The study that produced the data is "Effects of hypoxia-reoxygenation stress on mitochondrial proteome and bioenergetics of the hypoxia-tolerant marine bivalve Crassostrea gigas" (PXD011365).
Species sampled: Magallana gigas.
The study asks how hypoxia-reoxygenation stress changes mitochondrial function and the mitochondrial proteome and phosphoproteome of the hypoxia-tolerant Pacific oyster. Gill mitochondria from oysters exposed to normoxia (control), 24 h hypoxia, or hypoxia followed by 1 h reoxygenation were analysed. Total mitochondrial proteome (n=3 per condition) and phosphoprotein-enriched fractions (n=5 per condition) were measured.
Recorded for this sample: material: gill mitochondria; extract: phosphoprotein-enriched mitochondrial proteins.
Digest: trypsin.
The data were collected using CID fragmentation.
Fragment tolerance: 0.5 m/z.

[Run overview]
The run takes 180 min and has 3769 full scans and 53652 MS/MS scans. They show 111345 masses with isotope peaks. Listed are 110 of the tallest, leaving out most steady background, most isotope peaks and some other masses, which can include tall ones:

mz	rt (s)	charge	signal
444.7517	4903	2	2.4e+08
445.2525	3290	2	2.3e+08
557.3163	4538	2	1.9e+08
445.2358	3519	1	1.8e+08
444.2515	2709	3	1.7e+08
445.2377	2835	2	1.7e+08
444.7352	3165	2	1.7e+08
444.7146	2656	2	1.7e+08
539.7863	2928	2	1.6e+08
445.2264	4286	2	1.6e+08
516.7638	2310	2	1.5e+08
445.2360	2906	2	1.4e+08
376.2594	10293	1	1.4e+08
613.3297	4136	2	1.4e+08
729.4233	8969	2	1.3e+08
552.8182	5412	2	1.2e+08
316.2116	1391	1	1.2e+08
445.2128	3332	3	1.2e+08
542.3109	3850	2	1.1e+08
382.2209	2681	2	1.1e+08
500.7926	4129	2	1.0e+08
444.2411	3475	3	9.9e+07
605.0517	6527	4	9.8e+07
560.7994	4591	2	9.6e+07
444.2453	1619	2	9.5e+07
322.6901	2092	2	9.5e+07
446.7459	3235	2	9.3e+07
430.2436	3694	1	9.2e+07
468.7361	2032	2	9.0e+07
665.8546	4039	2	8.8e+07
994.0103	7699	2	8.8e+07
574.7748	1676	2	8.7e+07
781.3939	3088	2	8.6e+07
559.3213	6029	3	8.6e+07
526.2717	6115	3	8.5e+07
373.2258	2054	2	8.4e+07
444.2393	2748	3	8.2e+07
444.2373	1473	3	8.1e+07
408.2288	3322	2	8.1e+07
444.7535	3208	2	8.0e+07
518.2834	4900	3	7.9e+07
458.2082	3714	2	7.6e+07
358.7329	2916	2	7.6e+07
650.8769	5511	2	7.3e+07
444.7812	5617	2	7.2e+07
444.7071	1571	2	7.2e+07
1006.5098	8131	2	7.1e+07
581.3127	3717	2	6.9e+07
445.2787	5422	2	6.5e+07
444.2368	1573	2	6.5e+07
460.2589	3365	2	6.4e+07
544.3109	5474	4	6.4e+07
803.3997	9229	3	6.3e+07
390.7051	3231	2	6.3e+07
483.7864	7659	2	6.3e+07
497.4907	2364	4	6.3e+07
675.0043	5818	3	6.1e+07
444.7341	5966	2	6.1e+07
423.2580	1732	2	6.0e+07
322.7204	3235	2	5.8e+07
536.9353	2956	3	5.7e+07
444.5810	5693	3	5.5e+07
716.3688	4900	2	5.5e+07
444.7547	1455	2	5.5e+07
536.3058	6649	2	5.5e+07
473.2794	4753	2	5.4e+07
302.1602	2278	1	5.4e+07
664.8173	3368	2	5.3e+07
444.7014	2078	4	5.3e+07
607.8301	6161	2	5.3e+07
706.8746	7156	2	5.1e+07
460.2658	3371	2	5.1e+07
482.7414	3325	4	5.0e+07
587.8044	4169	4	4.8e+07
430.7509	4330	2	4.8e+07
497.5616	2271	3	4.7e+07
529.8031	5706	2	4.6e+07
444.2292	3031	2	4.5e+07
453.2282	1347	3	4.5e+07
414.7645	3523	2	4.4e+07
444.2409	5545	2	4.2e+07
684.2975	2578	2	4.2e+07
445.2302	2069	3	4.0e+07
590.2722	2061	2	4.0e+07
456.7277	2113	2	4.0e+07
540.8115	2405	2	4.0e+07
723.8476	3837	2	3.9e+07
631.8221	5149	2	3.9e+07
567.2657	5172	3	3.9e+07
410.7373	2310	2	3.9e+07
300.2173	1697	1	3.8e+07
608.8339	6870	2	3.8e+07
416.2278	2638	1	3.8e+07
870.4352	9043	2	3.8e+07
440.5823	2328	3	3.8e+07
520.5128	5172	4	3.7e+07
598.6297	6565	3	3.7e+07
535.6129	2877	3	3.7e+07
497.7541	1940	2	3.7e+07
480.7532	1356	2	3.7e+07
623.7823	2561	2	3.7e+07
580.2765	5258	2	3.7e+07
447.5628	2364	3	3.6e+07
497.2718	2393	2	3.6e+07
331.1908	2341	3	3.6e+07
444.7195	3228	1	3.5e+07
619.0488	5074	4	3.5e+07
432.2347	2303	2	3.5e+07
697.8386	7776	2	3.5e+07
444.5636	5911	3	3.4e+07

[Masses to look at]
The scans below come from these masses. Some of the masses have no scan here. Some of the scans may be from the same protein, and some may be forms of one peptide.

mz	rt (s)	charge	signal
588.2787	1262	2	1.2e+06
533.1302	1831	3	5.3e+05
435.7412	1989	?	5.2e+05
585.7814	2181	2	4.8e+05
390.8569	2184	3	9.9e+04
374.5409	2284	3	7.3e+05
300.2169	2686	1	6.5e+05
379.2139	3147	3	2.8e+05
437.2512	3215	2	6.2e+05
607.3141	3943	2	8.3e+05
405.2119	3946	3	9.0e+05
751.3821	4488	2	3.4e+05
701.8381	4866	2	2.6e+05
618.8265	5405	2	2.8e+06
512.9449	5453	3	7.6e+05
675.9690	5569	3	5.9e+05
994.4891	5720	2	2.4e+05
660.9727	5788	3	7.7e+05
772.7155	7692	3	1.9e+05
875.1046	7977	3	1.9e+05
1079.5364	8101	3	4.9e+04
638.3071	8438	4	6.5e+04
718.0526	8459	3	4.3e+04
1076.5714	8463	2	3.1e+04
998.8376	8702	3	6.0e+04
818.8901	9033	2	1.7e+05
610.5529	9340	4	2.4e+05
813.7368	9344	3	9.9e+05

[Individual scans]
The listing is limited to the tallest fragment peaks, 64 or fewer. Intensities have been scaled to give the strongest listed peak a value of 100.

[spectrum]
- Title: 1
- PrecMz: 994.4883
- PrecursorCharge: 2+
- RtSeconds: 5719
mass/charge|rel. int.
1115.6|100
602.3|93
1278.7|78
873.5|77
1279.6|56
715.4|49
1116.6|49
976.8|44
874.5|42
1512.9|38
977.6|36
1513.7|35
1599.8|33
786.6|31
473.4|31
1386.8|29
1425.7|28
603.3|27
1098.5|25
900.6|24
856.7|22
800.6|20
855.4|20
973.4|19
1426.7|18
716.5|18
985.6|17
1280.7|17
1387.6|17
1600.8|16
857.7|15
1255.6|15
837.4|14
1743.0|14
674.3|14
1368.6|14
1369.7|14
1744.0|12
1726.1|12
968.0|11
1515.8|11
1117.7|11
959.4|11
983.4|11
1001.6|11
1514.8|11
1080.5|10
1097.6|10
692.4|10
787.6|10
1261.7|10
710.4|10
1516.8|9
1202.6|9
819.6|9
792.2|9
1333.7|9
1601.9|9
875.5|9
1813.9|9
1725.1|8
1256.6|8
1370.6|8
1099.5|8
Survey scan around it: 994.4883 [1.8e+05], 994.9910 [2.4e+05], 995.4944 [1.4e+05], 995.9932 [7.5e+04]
Proposed peptide: TSSISSFYNQSAIEQVAR
Confidence: 99%
Source protein: Protein-serine/threonine kinase (CGI_10025674, K1RCK5, Magallana gigas)
Peak assignments:
y(10)	1115.6
y(5)	602.3
y(11)	1278.7
y(8)	873.5
y(11) 13C	1279.6
y(6)	715.4
y(10) 13C	1116.6
y(8) 13C	874.5
y(13)	1512.9
y(13) 13C	1513.7
y(14)	1599.8
y(7)	786.6
y(4)	473.4
b(13)	1386.8
y(12)	1425.7
y(5) 13C	603.3
b(10)-NH3 or y(10)-NH3	1098.5
y(16)^2	900.6
y(14)^2	800.6
b(8)-H2O	855.4
y(12) 13C	1426.7
y(6) 13C	716.5
parent-H2O^2	985.6
b(13) 13C	1387.6
y(14) 13C	1600.8
b(12)-H2O	1255.6
b(16)	1743.0
b(13)-H2O	1368.6
b(16) 13C	1744.0
b(14)	1515.8
y(9)	1001.6
b(10)-H2O or y(10)-H2O	1097.6
b(7)-H2O	692.4
y(7) 13C	787.6
b(7)	710.4
b(14) 13C	1516.8
b(11)	1202.6
b(17)	1813.9

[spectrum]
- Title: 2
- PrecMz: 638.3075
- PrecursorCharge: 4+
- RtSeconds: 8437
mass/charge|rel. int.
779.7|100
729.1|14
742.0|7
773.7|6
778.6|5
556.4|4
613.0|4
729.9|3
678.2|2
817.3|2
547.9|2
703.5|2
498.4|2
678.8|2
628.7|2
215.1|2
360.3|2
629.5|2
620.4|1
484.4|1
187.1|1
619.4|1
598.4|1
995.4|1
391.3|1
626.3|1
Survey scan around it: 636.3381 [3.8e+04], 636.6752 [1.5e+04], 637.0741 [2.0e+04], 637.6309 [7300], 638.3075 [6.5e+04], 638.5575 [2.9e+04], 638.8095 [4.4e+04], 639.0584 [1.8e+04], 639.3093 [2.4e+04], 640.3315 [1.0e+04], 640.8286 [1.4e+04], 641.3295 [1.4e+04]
Proposed peptide: TLLDDHSNVVTMLAEGFSEC[Carbamidomethyl]RR
Confidence: 99%
Source protein: Protein-serine/threonine kinase (CGI_10025674, K1RCK5, Magallana gigas)
Peak assignments:
y(20)^3	779.7
y(12)^2	729.1
y(19)^3	742.0
y(13)^2	778.6
y(9)^2	556.4
y(10)^2	613.0
y(11)^2	678.2
y(21)^3	817.3
b(10)^2	547.9
y(18)^3	703.5

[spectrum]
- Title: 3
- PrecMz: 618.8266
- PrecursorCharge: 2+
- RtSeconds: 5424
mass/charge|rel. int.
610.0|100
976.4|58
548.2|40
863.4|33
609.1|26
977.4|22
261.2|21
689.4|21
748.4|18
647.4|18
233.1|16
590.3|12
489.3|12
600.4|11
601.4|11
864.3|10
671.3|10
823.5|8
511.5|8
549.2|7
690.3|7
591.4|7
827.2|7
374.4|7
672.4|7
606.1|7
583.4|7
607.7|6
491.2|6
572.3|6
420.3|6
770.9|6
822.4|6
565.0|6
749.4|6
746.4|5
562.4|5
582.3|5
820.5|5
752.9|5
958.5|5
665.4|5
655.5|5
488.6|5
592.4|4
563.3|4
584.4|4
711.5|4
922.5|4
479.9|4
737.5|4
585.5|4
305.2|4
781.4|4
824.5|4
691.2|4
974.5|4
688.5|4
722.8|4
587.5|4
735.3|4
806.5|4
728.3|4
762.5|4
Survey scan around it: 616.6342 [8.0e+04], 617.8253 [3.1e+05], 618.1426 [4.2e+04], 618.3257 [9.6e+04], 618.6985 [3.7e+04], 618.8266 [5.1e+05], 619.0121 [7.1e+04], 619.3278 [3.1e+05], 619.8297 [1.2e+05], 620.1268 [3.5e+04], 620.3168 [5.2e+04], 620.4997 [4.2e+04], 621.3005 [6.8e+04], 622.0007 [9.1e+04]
Proposed peptide: LFLDTVGADGTK
Confidence: 99%
Source protein: fatty acid amide hydrolase (A0A8W8MS98, Magallana gigas)
Peak assignments:
parent-H2O^2	610.0
y(10)	976.4
y(6)	548.2
y(9)	863.4
y(10) 13C	977.4
b(2)	261.2
b(6)	689.4
y(8)	748.4
y(7)	647.4
a(2)	233.1
b(5)	590.3
b(4)	489.3
y(9) 13C	864.3
b(6)-H2O	671.3
y(6) 13C	549.2
b(6) 13C	690.3
y(5)	491.2
b(5)-H2O	572.3
y(4)	420.3
y(8) 13C	749.4
b(7)	746.4
y(10)-H2O	958.5
y(3)	305.2

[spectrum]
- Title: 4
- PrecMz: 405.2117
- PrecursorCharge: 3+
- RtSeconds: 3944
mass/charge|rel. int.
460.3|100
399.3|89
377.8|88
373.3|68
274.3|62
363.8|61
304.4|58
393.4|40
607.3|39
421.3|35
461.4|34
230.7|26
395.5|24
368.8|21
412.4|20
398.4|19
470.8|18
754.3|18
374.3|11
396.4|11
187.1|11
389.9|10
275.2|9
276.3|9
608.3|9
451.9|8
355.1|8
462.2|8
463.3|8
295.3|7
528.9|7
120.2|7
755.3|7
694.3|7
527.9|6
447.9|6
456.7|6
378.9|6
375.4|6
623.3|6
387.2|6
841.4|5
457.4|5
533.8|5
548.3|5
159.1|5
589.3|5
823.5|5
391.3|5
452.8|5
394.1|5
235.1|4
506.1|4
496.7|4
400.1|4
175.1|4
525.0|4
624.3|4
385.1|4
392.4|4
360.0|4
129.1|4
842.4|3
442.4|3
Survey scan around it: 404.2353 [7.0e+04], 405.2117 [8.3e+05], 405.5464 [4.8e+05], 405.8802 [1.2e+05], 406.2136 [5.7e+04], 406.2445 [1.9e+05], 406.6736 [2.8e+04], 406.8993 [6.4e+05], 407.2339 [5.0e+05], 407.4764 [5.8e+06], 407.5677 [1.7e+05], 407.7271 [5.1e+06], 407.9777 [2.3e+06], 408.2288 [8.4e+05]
Proposed peptide: FKESDFSVVR
Confidence: 99%
Source protein: Sorting nexin (CGI_10006896, K1PEW1, Magallana gigas)
Peak assignments:
y(4)	460.3
parent-H2O^3	399.3
b(6)^2	377.8
y(3)	373.3
y(2)	274.3
y(5)^2 or b(5)^2	304.4
y(5) or b(5)	607.3
b(7)^2	421.3
y(4) 13C	461.4
y(4)^2	230.7
b(6)-H2O^2	368.8
b(7)-H2O^2	412.4
b(8)^2	470.8
b(6)	754.3
y(3) 13C	374.3
y(3)^2	187.1
b(6) 13C	755.3
b(3)-H2O	387.2
b(7)	841.4
y(9)^2	533.8
y(1)	175.1
b(7) 13C	842.4
y(4)-H2O	442.4

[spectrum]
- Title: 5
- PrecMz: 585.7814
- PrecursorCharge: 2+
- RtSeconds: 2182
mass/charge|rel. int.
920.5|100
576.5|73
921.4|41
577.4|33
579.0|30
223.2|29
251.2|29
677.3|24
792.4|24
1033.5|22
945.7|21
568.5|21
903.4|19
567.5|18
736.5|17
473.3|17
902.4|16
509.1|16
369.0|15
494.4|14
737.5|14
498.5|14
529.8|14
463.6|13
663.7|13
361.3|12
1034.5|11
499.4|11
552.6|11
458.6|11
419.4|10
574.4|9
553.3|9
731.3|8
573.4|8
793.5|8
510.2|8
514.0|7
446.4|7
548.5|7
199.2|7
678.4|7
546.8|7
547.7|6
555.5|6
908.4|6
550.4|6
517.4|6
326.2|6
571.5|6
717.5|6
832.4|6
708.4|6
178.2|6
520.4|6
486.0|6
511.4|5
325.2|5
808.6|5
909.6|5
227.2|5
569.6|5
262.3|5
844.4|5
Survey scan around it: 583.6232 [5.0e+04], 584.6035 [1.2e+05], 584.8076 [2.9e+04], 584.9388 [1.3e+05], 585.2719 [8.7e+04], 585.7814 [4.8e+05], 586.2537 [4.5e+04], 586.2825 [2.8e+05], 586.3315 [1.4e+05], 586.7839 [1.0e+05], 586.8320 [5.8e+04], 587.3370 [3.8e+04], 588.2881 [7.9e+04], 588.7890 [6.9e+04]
Proposed peptide: HIQDEEMIR
Confidence: 99%
Source protein: Protein-serine/threonine kinase (CGI_10025674, K1RCK5, Magallana gigas)
Peak assignments:
y(7)	920.5
parent-H2O^2	576.5
y(7) 13C	921.4
a(2)	223.2
b(2)	251.2
y(5)	677.3
y(6)	792.4
y(8)	1033.5
y(7)-NH3	903.4
y(7)-H2O	902.4
b(4)	494.4
b(3)-H2O	361.3
y(8) 13C	1034.5
y(3)	419.4
y(6) 13C	793.5
y(5) 13C	678.4
y(8)^2	517.4

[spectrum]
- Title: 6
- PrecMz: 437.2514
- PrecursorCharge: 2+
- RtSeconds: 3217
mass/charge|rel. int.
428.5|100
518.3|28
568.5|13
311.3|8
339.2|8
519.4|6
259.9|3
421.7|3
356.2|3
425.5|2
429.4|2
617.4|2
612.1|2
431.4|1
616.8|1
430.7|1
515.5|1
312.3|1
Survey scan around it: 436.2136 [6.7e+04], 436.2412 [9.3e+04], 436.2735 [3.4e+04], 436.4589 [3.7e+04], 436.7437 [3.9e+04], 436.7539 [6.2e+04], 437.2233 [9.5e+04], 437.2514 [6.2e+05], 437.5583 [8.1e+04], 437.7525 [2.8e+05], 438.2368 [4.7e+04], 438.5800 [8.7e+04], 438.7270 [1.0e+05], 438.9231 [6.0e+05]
Proposed peptide: QGAVPFVR
Confidence: 90%
Source protein: fatty acid amide hydrolase (A0A8W8MS98, Magallana gigas)
Peak assignments:
parent-H2O^2	428.5
y(4)	518.3
b(4)-NH3	339.2
y(4) 13C	519.4
y(4)^2	259.9
b(4)	356.2
y(5)	617.4

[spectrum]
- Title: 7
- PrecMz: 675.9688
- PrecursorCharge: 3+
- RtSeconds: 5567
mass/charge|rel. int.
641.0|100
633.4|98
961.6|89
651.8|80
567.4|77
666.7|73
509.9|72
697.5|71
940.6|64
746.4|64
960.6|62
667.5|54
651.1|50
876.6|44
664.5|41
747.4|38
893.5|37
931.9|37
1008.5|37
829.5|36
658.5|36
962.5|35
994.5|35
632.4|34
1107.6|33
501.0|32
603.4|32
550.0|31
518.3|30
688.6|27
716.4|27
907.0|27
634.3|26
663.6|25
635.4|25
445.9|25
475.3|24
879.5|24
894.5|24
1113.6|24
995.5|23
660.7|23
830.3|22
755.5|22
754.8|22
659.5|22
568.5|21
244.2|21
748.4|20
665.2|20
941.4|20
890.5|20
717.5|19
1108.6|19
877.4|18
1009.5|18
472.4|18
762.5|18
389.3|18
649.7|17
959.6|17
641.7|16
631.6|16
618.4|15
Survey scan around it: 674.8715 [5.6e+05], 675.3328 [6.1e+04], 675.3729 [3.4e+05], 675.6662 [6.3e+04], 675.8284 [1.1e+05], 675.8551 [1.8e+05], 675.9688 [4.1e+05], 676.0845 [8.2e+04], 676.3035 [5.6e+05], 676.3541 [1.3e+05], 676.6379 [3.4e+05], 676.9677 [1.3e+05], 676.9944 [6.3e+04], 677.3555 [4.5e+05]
Proposed peptide: YRDDPDQQDFIDGWQK
Confidence: 99%
Source protein: Tetraspanin (A0A8W8IN23, Magallana gigas)
Peak assignments:
b(10)^2	641.0
y(5)	633.4
b(9)^2	567.4
b(8)^2	509.9
b(11)^2	697.5
b(15)^2	940.6
y(6)	746.4
b(14)^2	876.6
y(6) 13C	747.4
y(7)	893.5
y(15)^2	931.9
y(8)	1008.5
y(4)	518.3
y(5) 13C	634.3
b(7)^2	445.9
y(7) 13C	894.5
b(12)^2	754.8
b(7)	890.5
y(8) 13C	1009.5
b(6)	762.5

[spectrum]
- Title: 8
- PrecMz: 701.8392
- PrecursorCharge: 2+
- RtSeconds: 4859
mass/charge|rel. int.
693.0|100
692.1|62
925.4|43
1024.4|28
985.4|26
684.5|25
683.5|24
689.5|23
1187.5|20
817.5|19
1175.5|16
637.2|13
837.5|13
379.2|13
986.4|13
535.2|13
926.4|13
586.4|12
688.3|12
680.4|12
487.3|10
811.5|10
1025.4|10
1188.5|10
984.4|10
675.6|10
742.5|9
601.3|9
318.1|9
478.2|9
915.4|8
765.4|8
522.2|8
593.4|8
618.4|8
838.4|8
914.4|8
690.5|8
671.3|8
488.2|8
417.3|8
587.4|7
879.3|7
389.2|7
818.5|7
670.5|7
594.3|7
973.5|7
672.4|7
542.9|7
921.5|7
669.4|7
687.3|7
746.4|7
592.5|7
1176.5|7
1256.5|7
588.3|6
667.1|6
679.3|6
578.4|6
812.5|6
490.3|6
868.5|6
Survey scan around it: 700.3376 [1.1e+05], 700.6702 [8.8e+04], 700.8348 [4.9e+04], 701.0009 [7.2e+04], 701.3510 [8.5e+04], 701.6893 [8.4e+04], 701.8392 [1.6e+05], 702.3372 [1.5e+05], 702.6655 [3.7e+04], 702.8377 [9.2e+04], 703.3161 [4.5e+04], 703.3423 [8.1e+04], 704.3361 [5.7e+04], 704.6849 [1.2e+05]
Proposed peptide: NTYVNLYQEMK
Confidence: 99%
Source protein: Transmembrane protein (A0A8W8I8Y8, Magallana gigas)
Peak assignments:
parent-H2O^2	693.0
y(7)	925.4
y(8)	1024.4
y(9)	1187.5
b(3)	379.2
y(4)	535.2
y(7) 13C	926.4
b(6)-NH3	688.3
y(6)	811.5
y(8) 13C	1025.4
y(9) 13C	1188.5
b(4)	478.2
y(3)-H2O	389.2
b(6)-H2O	687.3
b(10)	1256.5
y(6) 13C	812.5
b(7)	868.5

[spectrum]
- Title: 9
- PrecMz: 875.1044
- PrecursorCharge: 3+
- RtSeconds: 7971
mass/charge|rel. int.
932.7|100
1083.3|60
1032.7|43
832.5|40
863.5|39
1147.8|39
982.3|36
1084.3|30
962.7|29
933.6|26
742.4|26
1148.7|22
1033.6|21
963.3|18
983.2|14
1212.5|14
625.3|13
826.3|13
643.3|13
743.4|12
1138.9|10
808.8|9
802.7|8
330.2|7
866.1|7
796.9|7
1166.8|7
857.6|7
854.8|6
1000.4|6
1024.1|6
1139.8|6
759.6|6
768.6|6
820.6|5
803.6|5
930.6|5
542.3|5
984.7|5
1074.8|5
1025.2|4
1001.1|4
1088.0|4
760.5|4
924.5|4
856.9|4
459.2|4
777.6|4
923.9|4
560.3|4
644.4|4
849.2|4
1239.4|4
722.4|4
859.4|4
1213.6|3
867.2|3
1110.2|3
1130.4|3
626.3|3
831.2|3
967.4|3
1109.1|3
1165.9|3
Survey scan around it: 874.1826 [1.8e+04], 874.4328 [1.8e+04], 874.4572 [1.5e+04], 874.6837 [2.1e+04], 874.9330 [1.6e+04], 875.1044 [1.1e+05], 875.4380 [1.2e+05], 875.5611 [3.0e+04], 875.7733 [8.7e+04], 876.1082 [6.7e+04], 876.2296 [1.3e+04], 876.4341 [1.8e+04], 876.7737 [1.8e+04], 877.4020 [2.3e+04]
Proposed peptide: [Acetyl]-SAEETTVISQEEEEKLKELFNK
Confidence: 99%
Source protein: Calcium-binding mitochondrial carrier protein SCaMC-2 (CGI_10017741, K1QR48, Magallana gigas)
Peak assignments:
y(15)^2	932.7
y(18)^2	1083.3
y(17)^2	1032.7
y(13)^2	832.5
y(19)^2	1147.8
y(16)^2	982.3
b(7)-H2O	742.4
y(20)^2	1212.5
b(6)-H2O	643.3
b(7)-H2O 13C	743.4
y(19)-H2O^2	1138.9
y(20)^3	808.8
b(3)	330.2
y(12)^2	768.6
b(5)-H2O	542.3
b(4)	459.2
b(5)	560.3
b(6)-H2O 13C	644.4

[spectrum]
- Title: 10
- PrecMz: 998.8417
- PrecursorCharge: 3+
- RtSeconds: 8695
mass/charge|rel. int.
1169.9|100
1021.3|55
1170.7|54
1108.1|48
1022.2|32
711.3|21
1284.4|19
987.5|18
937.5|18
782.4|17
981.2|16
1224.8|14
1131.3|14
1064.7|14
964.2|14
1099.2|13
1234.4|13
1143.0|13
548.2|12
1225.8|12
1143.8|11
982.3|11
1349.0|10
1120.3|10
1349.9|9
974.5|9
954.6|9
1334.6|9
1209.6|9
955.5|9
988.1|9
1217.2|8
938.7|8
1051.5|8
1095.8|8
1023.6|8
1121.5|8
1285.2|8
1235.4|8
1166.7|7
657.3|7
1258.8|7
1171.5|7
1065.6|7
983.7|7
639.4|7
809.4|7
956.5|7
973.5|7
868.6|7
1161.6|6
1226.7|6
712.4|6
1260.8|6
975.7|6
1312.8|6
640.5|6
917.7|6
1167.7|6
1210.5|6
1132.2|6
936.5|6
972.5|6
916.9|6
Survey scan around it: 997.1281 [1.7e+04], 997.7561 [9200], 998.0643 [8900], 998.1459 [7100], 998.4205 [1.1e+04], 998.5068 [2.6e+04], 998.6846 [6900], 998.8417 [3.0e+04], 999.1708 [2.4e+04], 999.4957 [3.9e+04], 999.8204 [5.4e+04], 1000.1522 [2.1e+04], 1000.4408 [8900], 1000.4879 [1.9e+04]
Proposed peptide: unassigned

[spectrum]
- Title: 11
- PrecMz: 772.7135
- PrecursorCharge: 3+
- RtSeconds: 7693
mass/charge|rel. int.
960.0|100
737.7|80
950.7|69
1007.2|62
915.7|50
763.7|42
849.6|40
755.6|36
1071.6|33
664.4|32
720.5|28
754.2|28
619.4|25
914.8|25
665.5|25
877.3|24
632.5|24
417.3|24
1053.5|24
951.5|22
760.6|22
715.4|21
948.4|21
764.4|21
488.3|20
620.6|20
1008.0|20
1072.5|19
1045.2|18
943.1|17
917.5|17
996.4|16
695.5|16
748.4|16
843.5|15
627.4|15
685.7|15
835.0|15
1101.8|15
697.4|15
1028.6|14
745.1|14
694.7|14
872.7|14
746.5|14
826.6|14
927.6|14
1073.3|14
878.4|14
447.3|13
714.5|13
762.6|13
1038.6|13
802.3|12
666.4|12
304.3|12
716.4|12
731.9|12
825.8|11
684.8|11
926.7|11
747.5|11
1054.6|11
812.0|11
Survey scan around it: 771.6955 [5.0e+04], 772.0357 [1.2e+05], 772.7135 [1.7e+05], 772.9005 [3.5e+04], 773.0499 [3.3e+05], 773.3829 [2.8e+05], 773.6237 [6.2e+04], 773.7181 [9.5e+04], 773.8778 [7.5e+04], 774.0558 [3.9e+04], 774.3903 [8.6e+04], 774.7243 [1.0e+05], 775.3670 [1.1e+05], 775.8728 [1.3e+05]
Proposed peptide: KLNC[Carbamidomethyl]VVEPIWEAEEMALER
Confidence: 99%
Source protein: fatty acid amide hydrolase (A0A8W8MS98, Magallana gigas)
Peak assignments:
y(12)^2	737.7
b(16)^2	950.7
b(17)^2	1007.2
b(14)^2	849.6
b(18)^2	1071.6
b(12)^2	720.5
y(5)	619.4
b(15)^2	914.8
y(7)	877.3
y(10)^2	632.5
y(3)	417.3
b(9)	1053.5
y(8)	948.4
y(4)	488.3
b(10)^2	620.6
y(6)	748.4
b(7)	843.5
y(7) 13C	878.4
y(2)	304.3
b(11)^2	684.8
b(9) 13C	1054.6

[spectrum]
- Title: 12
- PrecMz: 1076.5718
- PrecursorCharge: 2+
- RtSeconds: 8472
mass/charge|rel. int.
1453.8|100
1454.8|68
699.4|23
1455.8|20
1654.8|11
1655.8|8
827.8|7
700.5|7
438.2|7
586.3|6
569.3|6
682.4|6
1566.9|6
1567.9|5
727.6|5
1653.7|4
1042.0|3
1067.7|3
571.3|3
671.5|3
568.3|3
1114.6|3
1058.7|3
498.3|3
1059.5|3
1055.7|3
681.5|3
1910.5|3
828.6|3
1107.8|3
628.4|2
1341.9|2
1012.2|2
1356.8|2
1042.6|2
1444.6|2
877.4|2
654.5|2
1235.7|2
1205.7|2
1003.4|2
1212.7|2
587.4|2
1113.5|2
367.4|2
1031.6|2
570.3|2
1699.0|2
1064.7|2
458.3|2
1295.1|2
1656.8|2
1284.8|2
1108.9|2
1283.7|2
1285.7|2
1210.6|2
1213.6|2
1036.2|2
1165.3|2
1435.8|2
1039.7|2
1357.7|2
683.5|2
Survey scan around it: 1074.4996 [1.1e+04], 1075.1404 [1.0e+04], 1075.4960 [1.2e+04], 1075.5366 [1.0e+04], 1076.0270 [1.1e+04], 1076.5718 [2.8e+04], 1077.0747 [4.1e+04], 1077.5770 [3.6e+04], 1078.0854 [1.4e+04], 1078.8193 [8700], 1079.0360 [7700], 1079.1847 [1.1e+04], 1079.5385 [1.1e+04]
Proposed peptide: QIAAAMIPPEVIDDSMILPK
Confidence: 90%
Source protein: NADH dehydrogenase [ubiquinone] 1 alpha subcomplex assembly factor 3 (A0A8W8HVX4, Magallana gigas)
Peak assignments:
y(13)	1453.8
y(13) 13C	1454.8
b(7)	699.4
a(16)	1654.8
b(7) 13C	700.5
b(5)-NH3	438.2
b(6)	586.3
b(6)-NH3	569.3
b(7)-NH3	682.4
y(14)	1566.9
y(14) 13C	1567.9
y(13)^2	727.6
parent-H2O^2	1067.7
b(6)-H2O	568.3
b(7)-H2O	681.5
y(12)	1356.8
b(6) 13C	587.4
y(10)-NH3	1113.5
b(4)-NH3	367.4
y(9)	1031.6
b(6)-NH3 13C	570.3
y(13)-H2O	1435.8
y(12) 13C	1357.7
b(7)-NH3 13C	683.5

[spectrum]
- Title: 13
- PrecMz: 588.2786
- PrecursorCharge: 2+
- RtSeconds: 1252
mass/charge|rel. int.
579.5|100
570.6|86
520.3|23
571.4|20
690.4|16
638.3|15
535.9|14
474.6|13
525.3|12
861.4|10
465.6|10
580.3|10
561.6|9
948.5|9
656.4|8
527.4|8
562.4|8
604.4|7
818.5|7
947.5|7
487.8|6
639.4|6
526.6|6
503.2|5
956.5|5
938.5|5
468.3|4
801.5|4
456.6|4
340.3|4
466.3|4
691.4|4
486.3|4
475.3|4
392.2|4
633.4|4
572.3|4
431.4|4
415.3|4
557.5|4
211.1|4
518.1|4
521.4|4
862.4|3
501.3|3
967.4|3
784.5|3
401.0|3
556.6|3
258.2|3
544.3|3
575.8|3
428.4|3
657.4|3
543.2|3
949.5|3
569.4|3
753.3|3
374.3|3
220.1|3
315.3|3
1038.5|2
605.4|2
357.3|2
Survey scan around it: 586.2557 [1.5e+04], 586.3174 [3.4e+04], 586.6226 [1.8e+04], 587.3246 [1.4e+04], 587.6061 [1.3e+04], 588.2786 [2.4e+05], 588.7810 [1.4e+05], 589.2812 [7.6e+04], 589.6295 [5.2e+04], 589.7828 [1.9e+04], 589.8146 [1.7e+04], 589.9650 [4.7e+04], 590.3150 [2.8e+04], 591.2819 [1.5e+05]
Proposed peptide: EVEQGLKGDNS
Confidence: 99%
Source protein: fatty acid amide hydrolase (A0A8W8MS98, Magallana gigas)
Peak assignments:
parent-H2O^2	579.5
y(5)	520.3
y(7)	690.4
b(6)-H2O	638.3
b(10)^2	535.9
y(9)^2	474.6
b(5)-H2O	525.3
b(6)	656.4
y(8)	818.5
y(9)	947.5
y(5)-NH3	503.2
b(9)	956.5
b(9)-H2O	938.5
b(4)-H2O	468.3
y(8)-NH3	801.5
b(3)-H2O	340.3
y(7) 13C	691.4
b(4)	486.3
y(4)	392.2
y(6)	633.4
b(2)-H2O	211.1
y(5) 13C	521.4
b(7)	784.5
b(6) 13C	657.4
b(5)	543.2
y(2)	220.1

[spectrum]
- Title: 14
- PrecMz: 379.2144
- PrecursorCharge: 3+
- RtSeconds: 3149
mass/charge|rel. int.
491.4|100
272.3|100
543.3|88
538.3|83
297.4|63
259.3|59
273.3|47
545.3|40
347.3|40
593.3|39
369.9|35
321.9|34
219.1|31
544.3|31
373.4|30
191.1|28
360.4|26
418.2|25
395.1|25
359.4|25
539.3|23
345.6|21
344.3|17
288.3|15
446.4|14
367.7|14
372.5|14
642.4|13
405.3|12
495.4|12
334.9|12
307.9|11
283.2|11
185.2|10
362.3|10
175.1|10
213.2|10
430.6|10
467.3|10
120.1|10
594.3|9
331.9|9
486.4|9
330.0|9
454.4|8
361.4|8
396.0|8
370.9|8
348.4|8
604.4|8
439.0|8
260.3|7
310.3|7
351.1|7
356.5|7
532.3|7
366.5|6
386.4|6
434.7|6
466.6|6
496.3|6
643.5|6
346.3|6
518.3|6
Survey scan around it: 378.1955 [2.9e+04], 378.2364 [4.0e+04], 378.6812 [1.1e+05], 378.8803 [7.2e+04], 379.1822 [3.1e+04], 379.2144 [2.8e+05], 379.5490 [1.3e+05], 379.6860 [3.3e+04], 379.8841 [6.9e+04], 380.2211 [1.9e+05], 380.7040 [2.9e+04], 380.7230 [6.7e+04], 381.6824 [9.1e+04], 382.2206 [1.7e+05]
Proposed peptide: GPLHGMPVSIK
Confidence: 99%
Source protein: fatty acid amide hydrolase (A0A8W8MS98, Magallana gigas)
Peak assignments:
y(9)^2	491.4
y(5)^2	272.3
y(5)	543.3
b(6)^2	297.4
y(3)	347.3
b(6)	593.3
y(5) 13C	544.3
parent-H2O^3	373.4
y(10)^3	360.4
b(7)^2	345.6
b(6)-H2O^2	288.3
y(4)	446.4
b(4)	405.3
b(10)^2	495.4
b(6) 13C	594.3
b(10)-H2O^2	486.4
b(9)^2	439.0
y(7)^2	366.5

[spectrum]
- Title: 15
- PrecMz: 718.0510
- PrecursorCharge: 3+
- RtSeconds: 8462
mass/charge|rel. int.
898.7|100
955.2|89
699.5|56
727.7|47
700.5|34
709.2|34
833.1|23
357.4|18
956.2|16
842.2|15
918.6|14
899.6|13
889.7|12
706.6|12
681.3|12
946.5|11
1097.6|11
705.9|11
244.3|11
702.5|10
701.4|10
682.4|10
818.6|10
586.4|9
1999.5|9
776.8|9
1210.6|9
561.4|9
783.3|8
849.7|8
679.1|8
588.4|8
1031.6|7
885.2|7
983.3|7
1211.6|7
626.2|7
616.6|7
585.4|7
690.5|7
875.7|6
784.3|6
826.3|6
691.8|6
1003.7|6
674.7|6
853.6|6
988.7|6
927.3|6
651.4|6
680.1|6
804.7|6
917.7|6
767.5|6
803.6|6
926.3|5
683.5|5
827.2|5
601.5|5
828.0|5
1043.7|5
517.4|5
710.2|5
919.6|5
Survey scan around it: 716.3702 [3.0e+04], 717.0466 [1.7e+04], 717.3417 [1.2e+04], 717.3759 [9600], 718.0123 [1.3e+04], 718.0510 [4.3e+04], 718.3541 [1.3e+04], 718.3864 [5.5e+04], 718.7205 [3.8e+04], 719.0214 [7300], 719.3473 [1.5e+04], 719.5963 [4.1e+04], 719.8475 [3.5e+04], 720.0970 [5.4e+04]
Same neutral mass as scan 12, in a different charge state and at about the same time. The peaks in common include that scan's b(6), b(7), y(9) and y(13)^2.
Proposed peptide: QIAAAMIPPEVIDDSMILPK
Confidence: 99%
Source protein: NADH dehydrogenase [ubiquinone] 1 alpha subcomplex assembly factor 3 (A0A8W8HVX4, Magallana gigas)
Peak assignments:
b(17)^2	898.7
b(18)^2	955.2
b(7)	699.5
y(13)^2	727.7
b(16)-H2O^2	833.1
y(3)	357.4
b(16)^2	842.2
y(8)	918.6
b(17)-H2O^2	889.7
y(2)	244.3
b(6)	586.4
b(15)^2	776.8
b(11)^2	561.4
y(15)^2	849.7
y(12)^2	679.1
y(9)	1031.6
y(16)^2	885.2
b(15)-H2O^2	767.5
y(7)	803.6
y(5)	601.5
y(8) 13C	919.6

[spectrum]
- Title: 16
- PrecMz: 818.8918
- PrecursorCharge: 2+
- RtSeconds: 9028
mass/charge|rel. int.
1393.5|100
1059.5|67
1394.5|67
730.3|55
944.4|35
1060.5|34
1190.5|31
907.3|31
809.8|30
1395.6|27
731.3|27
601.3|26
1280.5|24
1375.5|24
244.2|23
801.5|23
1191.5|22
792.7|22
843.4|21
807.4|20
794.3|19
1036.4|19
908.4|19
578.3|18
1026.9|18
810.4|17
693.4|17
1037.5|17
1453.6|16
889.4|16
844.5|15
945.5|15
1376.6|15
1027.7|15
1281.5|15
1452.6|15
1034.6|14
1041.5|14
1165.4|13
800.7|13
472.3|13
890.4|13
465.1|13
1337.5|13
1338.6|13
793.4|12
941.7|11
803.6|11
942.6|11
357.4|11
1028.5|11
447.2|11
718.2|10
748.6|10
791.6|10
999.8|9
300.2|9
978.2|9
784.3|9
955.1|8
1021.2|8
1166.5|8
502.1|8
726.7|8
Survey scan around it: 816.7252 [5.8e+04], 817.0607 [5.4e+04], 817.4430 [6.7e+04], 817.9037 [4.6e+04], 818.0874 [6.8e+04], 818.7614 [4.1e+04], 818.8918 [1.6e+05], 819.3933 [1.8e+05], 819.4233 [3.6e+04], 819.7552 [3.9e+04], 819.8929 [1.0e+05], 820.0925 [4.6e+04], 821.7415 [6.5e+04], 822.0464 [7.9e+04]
Proposed peptide: AIDFMDTLEEDIPK
Confidence: 99%
Source protein: Radial spoke head protein 9 homolog (A0A8W8ICW5, Magallana gigas)
Peak assignments:
b(12)	1393.5
y(9)	1059.5
b(12) 13C	1394.5
y(6)	730.3
y(8)	944.4
y(9) 13C	1060.5
y(10)	1190.5
b(8)	907.3
parent-H2O^2	809.8
y(6) 13C	731.3
y(5)	601.3
b(11)	1280.5
b(12)-H2O	1375.5
y(2)	244.2
y(10) 13C	1191.5
y(7)	843.4
b(7)	794.3
b(9)	1036.4
b(8) 13C	908.4
b(5)	578.3
b(6)	693.4
y(12) 13C	1453.6
b(8)-H2O	889.4
y(8) 13C	945.5
b(12)-H2O 13C	1376.6
b(11) 13C	1281.5
y(12)	1452.6
b(10)	1165.4
y(4)	472.3
y(11)	1337.5
y(11) 13C	1338.6
b(4)	447.2
b(3)	300.2
b(10) 13C	1166.5

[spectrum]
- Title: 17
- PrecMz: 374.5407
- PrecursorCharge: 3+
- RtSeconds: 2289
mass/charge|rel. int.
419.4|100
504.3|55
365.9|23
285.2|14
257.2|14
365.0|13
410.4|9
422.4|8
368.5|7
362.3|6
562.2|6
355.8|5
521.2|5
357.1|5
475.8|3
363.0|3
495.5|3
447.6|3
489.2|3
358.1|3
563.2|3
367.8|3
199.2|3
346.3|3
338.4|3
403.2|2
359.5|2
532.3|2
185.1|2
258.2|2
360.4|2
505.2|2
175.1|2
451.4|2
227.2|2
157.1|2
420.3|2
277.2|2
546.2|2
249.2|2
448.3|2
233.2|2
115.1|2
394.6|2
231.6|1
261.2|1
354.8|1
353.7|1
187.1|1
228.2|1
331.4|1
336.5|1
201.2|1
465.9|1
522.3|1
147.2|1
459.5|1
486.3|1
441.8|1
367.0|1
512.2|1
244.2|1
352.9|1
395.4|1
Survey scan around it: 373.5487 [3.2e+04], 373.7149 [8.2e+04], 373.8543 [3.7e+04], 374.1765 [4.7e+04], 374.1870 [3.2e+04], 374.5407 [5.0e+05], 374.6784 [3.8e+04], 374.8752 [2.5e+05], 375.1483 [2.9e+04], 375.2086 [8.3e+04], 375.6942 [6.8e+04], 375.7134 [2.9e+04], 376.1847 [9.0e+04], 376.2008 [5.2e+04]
Proposed peptide: GGGIPHSIVER
Confidence: 98%
Source protein: Protein-serine/threonine kinase (CGI_10025674, K1RCK5, Magallana gigas)
Peak assignments:
y(7)^2	419.4
y(9)^2	504.3
b(4)	285.2
a(4)	257.2
y(8)^2	475.8
y(3)	403.2
y(1)	175.1

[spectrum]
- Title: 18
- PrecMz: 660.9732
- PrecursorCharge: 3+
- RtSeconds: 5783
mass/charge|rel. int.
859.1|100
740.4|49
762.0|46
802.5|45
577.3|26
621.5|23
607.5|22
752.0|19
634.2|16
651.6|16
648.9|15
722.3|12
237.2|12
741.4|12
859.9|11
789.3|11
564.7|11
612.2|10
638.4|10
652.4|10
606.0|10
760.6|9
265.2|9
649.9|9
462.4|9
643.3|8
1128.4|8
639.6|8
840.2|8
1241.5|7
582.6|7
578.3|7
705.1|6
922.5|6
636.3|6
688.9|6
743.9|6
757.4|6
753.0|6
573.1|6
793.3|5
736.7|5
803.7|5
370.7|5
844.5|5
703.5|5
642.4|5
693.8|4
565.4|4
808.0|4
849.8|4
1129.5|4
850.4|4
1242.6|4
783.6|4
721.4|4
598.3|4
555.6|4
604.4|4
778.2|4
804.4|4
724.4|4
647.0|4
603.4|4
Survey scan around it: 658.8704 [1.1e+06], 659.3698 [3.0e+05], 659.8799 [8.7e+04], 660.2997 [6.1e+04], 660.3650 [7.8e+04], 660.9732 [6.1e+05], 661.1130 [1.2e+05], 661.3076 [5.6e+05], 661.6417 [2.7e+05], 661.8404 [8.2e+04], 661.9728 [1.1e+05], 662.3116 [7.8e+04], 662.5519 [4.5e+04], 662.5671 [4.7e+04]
Proposed peptide: TYLTC[Carbamidomethyl]MKDDIYDSTVR
Confidence: 99%
Source protein: fatty acid amide hydrolase (A0A8W8MS98, Magallana gigas)
Peak assignments:
y(14)^2	859.1
y(6)	740.4
y(13)^2	802.5
y(5)	577.3
b(10)^2	621.5
y(6)-H2O	722.3
a(2)	237.2
y(6) 13C	741.4
b(9)^2	564.7
b(10)-H2O^2	612.2
b(12)^2	760.6
b(2)	265.2
y(4)	462.4
b(9)	1128.4
b(10)	1241.5
y(5) 13C	578.3
b(9) 13C	1129.5
b(10) 13C	1242.6

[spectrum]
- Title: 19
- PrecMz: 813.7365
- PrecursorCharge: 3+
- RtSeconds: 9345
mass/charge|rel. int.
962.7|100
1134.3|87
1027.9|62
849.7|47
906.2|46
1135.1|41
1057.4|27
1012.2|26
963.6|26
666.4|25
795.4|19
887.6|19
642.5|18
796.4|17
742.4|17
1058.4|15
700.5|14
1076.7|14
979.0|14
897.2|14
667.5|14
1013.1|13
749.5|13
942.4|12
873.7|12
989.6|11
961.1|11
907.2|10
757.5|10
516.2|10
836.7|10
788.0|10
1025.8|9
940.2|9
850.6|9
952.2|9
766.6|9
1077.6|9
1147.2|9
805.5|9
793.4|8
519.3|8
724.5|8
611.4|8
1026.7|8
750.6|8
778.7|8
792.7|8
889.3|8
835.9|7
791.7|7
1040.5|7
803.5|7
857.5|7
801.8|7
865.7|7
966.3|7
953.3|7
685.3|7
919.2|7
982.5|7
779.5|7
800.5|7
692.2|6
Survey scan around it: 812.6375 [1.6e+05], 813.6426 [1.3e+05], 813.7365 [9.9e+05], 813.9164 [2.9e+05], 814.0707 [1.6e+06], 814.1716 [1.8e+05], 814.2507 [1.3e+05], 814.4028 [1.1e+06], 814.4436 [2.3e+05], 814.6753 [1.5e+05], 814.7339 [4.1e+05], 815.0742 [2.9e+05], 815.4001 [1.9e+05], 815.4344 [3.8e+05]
Proposed peptide: TADEVLLANLKDVDEFFENEK
Confidence: 99%
Source protein: Sorting nexin (CGI_10006896, K1PEW1, Magallana gigas)
Peak assignments:
y(16)^2	962.7
y(19)^2	1134.3
y(14)^2	849.7
y(15)^2	906.2
y(8)	1057.4
y(17)^2	1012.2
y(5)	666.4
y(6)-H2O or b(8)-H2O	795.4
b(16)^2	887.6
b(12)^2	642.5
b(7)	742.4
y(8) 13C	1058.4
y(11)^2	700.5
y(18)^2	1076.7
y(5) 13C	667.5
b(14)^2	749.5
y(7)	942.4
b(17)^2	961.1
b(5)	516.2
b(18)^2	1025.8
b(20)^2	1147.2
y(4)	519.3
b(7)-H2O	724.5
b(6)-H2O	611.4

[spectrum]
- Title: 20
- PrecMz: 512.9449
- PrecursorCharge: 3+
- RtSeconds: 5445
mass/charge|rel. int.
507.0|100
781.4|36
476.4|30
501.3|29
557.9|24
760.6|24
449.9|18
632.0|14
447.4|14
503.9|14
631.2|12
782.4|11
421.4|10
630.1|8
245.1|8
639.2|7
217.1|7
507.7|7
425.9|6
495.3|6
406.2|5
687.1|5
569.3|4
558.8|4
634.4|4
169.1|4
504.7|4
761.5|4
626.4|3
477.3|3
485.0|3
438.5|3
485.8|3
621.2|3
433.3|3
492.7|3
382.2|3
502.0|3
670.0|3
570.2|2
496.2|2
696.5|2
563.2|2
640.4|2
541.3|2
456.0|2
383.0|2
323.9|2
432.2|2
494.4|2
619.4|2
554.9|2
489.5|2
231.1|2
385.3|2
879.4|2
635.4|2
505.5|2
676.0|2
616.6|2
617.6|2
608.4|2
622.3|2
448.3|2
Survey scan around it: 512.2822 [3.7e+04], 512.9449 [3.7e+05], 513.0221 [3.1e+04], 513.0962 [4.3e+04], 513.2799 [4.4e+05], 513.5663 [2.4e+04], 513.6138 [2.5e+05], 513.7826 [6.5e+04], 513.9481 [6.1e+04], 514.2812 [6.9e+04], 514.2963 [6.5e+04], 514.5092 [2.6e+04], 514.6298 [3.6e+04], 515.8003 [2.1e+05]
Proposed peptide: QFFYTSHLPGVLK
Confidence: 99%
Source protein: fatty acid amide hydrolase (A0A8W8MS98, Magallana gigas)
Peak assignments:
parent-H2O^3	507.0
y(9)^2	476.4
y(10)^2	557.9
b(7)-H2O^2	447.4
b(8)-H2O^2	503.9
y(11)^2 or b(11)-NH3^2	631.2
y(11)^3	421.4
y(8)^2	425.9
y(5)-H2O	495.3
b(3)-NH3	406.2
y(6)	626.4
y(5)-H2O 13C	496.2

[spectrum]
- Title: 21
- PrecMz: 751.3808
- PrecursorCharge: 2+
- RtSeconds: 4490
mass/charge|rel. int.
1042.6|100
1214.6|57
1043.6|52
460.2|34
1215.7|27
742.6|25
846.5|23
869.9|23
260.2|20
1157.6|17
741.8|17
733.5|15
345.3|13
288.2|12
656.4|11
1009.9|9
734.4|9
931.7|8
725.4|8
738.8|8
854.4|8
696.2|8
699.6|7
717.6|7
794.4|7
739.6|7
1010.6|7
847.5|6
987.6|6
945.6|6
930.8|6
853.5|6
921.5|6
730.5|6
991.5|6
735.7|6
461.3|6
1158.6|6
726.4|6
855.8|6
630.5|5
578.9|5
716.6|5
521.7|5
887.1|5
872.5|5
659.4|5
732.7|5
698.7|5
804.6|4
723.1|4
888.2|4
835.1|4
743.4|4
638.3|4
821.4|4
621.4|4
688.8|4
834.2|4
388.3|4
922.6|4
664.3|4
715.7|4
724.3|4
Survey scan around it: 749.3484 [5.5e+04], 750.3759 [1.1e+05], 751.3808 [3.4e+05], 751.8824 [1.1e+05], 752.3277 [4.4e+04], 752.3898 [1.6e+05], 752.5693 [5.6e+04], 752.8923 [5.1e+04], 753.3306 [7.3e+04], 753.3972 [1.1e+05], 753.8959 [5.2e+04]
Proposed peptide: C[Propionamide]IGDPVSEDAVVVK
Confidence: 75%
Competing matches: none of these (25%)
Source protein: fatty acid amide hydrolase (A0A8W8MS98, Magallana gigas), if the peptide is right
Peak assignments:
y(10)	1042.6
y(12)	1214.6
y(10) 13C	1043.6
b(4)	460.2
y(12) 13C	1215.7
parent-H2O^2	742.6
y(8)	846.5
a(2)	260.2
y(11)	1157.6
y(3) or b(3)	345.3
b(2)	288.2
b(6)	656.4
b(7)-H2O	725.4
b(8)-H2O	854.4
y(8) 13C	847.5
y(9)	945.6
b(4) 13C	461.3
y(11) 13C	1158.6
y(6)	630.5
b(8)	872.5
b(6)-H2O	638.3

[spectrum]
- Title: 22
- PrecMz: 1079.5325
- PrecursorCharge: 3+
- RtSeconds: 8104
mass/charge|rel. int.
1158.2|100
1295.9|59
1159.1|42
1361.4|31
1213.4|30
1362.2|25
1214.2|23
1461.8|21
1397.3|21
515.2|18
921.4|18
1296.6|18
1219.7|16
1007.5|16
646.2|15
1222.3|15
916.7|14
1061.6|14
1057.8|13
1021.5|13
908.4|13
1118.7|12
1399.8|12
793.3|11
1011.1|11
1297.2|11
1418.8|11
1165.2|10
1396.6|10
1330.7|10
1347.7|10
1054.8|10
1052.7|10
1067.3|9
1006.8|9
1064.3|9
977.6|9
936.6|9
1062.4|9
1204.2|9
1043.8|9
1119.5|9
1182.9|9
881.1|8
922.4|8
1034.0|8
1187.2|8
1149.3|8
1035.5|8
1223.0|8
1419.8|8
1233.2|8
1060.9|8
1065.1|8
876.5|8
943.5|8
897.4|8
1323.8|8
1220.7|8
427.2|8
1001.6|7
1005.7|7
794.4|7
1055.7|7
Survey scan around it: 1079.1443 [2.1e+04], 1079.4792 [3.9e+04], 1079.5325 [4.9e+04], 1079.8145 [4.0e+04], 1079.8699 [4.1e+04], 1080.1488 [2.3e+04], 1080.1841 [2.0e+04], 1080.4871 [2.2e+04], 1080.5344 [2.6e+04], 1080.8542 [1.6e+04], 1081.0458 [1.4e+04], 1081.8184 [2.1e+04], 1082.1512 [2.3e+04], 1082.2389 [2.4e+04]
Proposed peptide: DGDRLNLLC[Carbamidomethyl]GNGALEQTSSTLLNNQIYTR
Confidence: 90%
Source protein: Tetraspanin (A0A8W8IN23, Magallana gigas)
Peak assignments:
y(25)^2	1397.3
b(23)^2	1222.3
y(8)	1021.5
y(7)	908.4
b(26)^2	1399.8
b(22)^2	1165.2
b(8)	897.4
b(4)-NH3	427.2
b(19)^2	1001.6

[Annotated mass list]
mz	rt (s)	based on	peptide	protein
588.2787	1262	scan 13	EVEQGLKGDNS	fatty acid amide hydrolase (A0A8W8MS98)
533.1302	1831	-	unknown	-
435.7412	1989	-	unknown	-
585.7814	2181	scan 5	HIQDEEMIR	Protein-serine/threonine kinase (K1RCK5)
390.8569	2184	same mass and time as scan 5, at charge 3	HIQDEEMIR	Protein-serine/threonine kinase (K1RCK5)
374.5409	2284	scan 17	GGGIPHSIVER	Protein-serine/threonine kinase (K1RCK5)
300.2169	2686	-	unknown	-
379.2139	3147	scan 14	GPLHGMPVSIK	fatty acid amide hydrolase (A0A8W8MS98)
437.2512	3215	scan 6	QGAVPFVR	fatty acid amide hydrolase (A0A8W8MS98)
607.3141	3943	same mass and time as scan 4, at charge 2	FKESDFSVVR	Sorting nexin (K1PEW1)
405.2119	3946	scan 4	FKESDFSVVR	Sorting nexin (K1PEW1)
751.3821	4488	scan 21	C[Propionamide]IGDPVSEDAVVVK (uncertain)	fatty acid amide hydrolase (A0A8W8MS98), if the peptide is right
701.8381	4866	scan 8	NTYVNLYQEMK	Transmembrane protein (A0A8W8I8Y8)
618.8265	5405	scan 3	LFLDTVGADGTK	fatty acid amide hydrolase (A0A8W8MS98)
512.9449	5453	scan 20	QFFYTSHLPGVLK	fatty acid amide hydrolase (A0A8W8MS98)
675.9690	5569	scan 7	YRDDPDQQDFIDGWQK	Tetraspanin (A0A8W8IN23)
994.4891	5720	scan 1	TSSISSFYNQSAIEQVAR	Protein-serine/threonine kinase (K1RCK5)
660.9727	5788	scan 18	TYLTC[Carbamidomethyl]MKDDIYDSTVR	fatty acid amide hydrolase (A0A8W8MS98)
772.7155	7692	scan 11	KLNC[Carbamidomethyl]VVEPIWEAEEMALER	fatty acid amide hydrolase (A0A8W8MS98)
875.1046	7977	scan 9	[Acetyl]-SAEETTVISQEEEEKLKELFNK	Calcium-binding mitochondrial carrier protein SCaMC-2 (K1QR48)
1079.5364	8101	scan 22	DGDRLNLLC[Carbamidomethyl]GNGALEQTSSTLLNNQIYTR	Tetraspanin (A0A8W8IN23)
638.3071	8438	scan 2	TLLDDHSNVVTMLAEGFSEC[Carbamidomethyl]RR	Protein-serine/threonine kinase (K1RCK5)
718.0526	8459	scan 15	QIAAAMIPPEVIDDSMILPK	NADH dehydrogenase [ubiquinone] 1 alpha subcomplex assembly factor 3 (A0A8W8HVX4)
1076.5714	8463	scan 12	QIAAAMIPPEVIDDSMILPK	NADH dehydrogenase [ubiquinone] 1 alpha subcomplex assembly factor 3 (A0A8W8HVX4)
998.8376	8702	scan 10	unknown	-
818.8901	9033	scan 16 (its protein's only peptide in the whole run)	AIDFMDTLEEDIPK	Radial spoke head protein 9 homolog (A0A8W8ICW5) (rests on one peptide)
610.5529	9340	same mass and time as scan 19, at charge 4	TADEVLLANLKDVDEFFENEK	Sorting nexin (K1PEW1)
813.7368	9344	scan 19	TADEVLLANLKDVDEFFENEK	Sorting nexin (K1PEW1)

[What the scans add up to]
- Scans 1, 2, 5 and 17: 4 peptides of Protein-serine/threonine kinase (CGI_10025674, K1RCK5, Magallana gigas). These scans cover residues 42-59, 152-182 and 312-322 of its 415 residues.
- Scans 3, 6, 11, 13, 14, 18 and 20: 7 peptides of fatty acid amide hydrolase (A0A8W8MS98, Magallana gigas). These scans cover residues 112-130, 138-148, 183-190, 380-420 and 575-585 of its 585 residues. Scan 21 may belong here too.
- Scans 4 and 19: 2 peptides of Sorting nexin (CGI_10006896, K1PEW1, Magallana gigas). These scans cover residues 60-69 and 195-215 of its 407 residues.
- Scans 7 and 22: 2 peptides of Tetraspanin (A0A8W8IN23, Magallana gigas). These scans cover residues 138-153 and 199-227 of its 280 residues.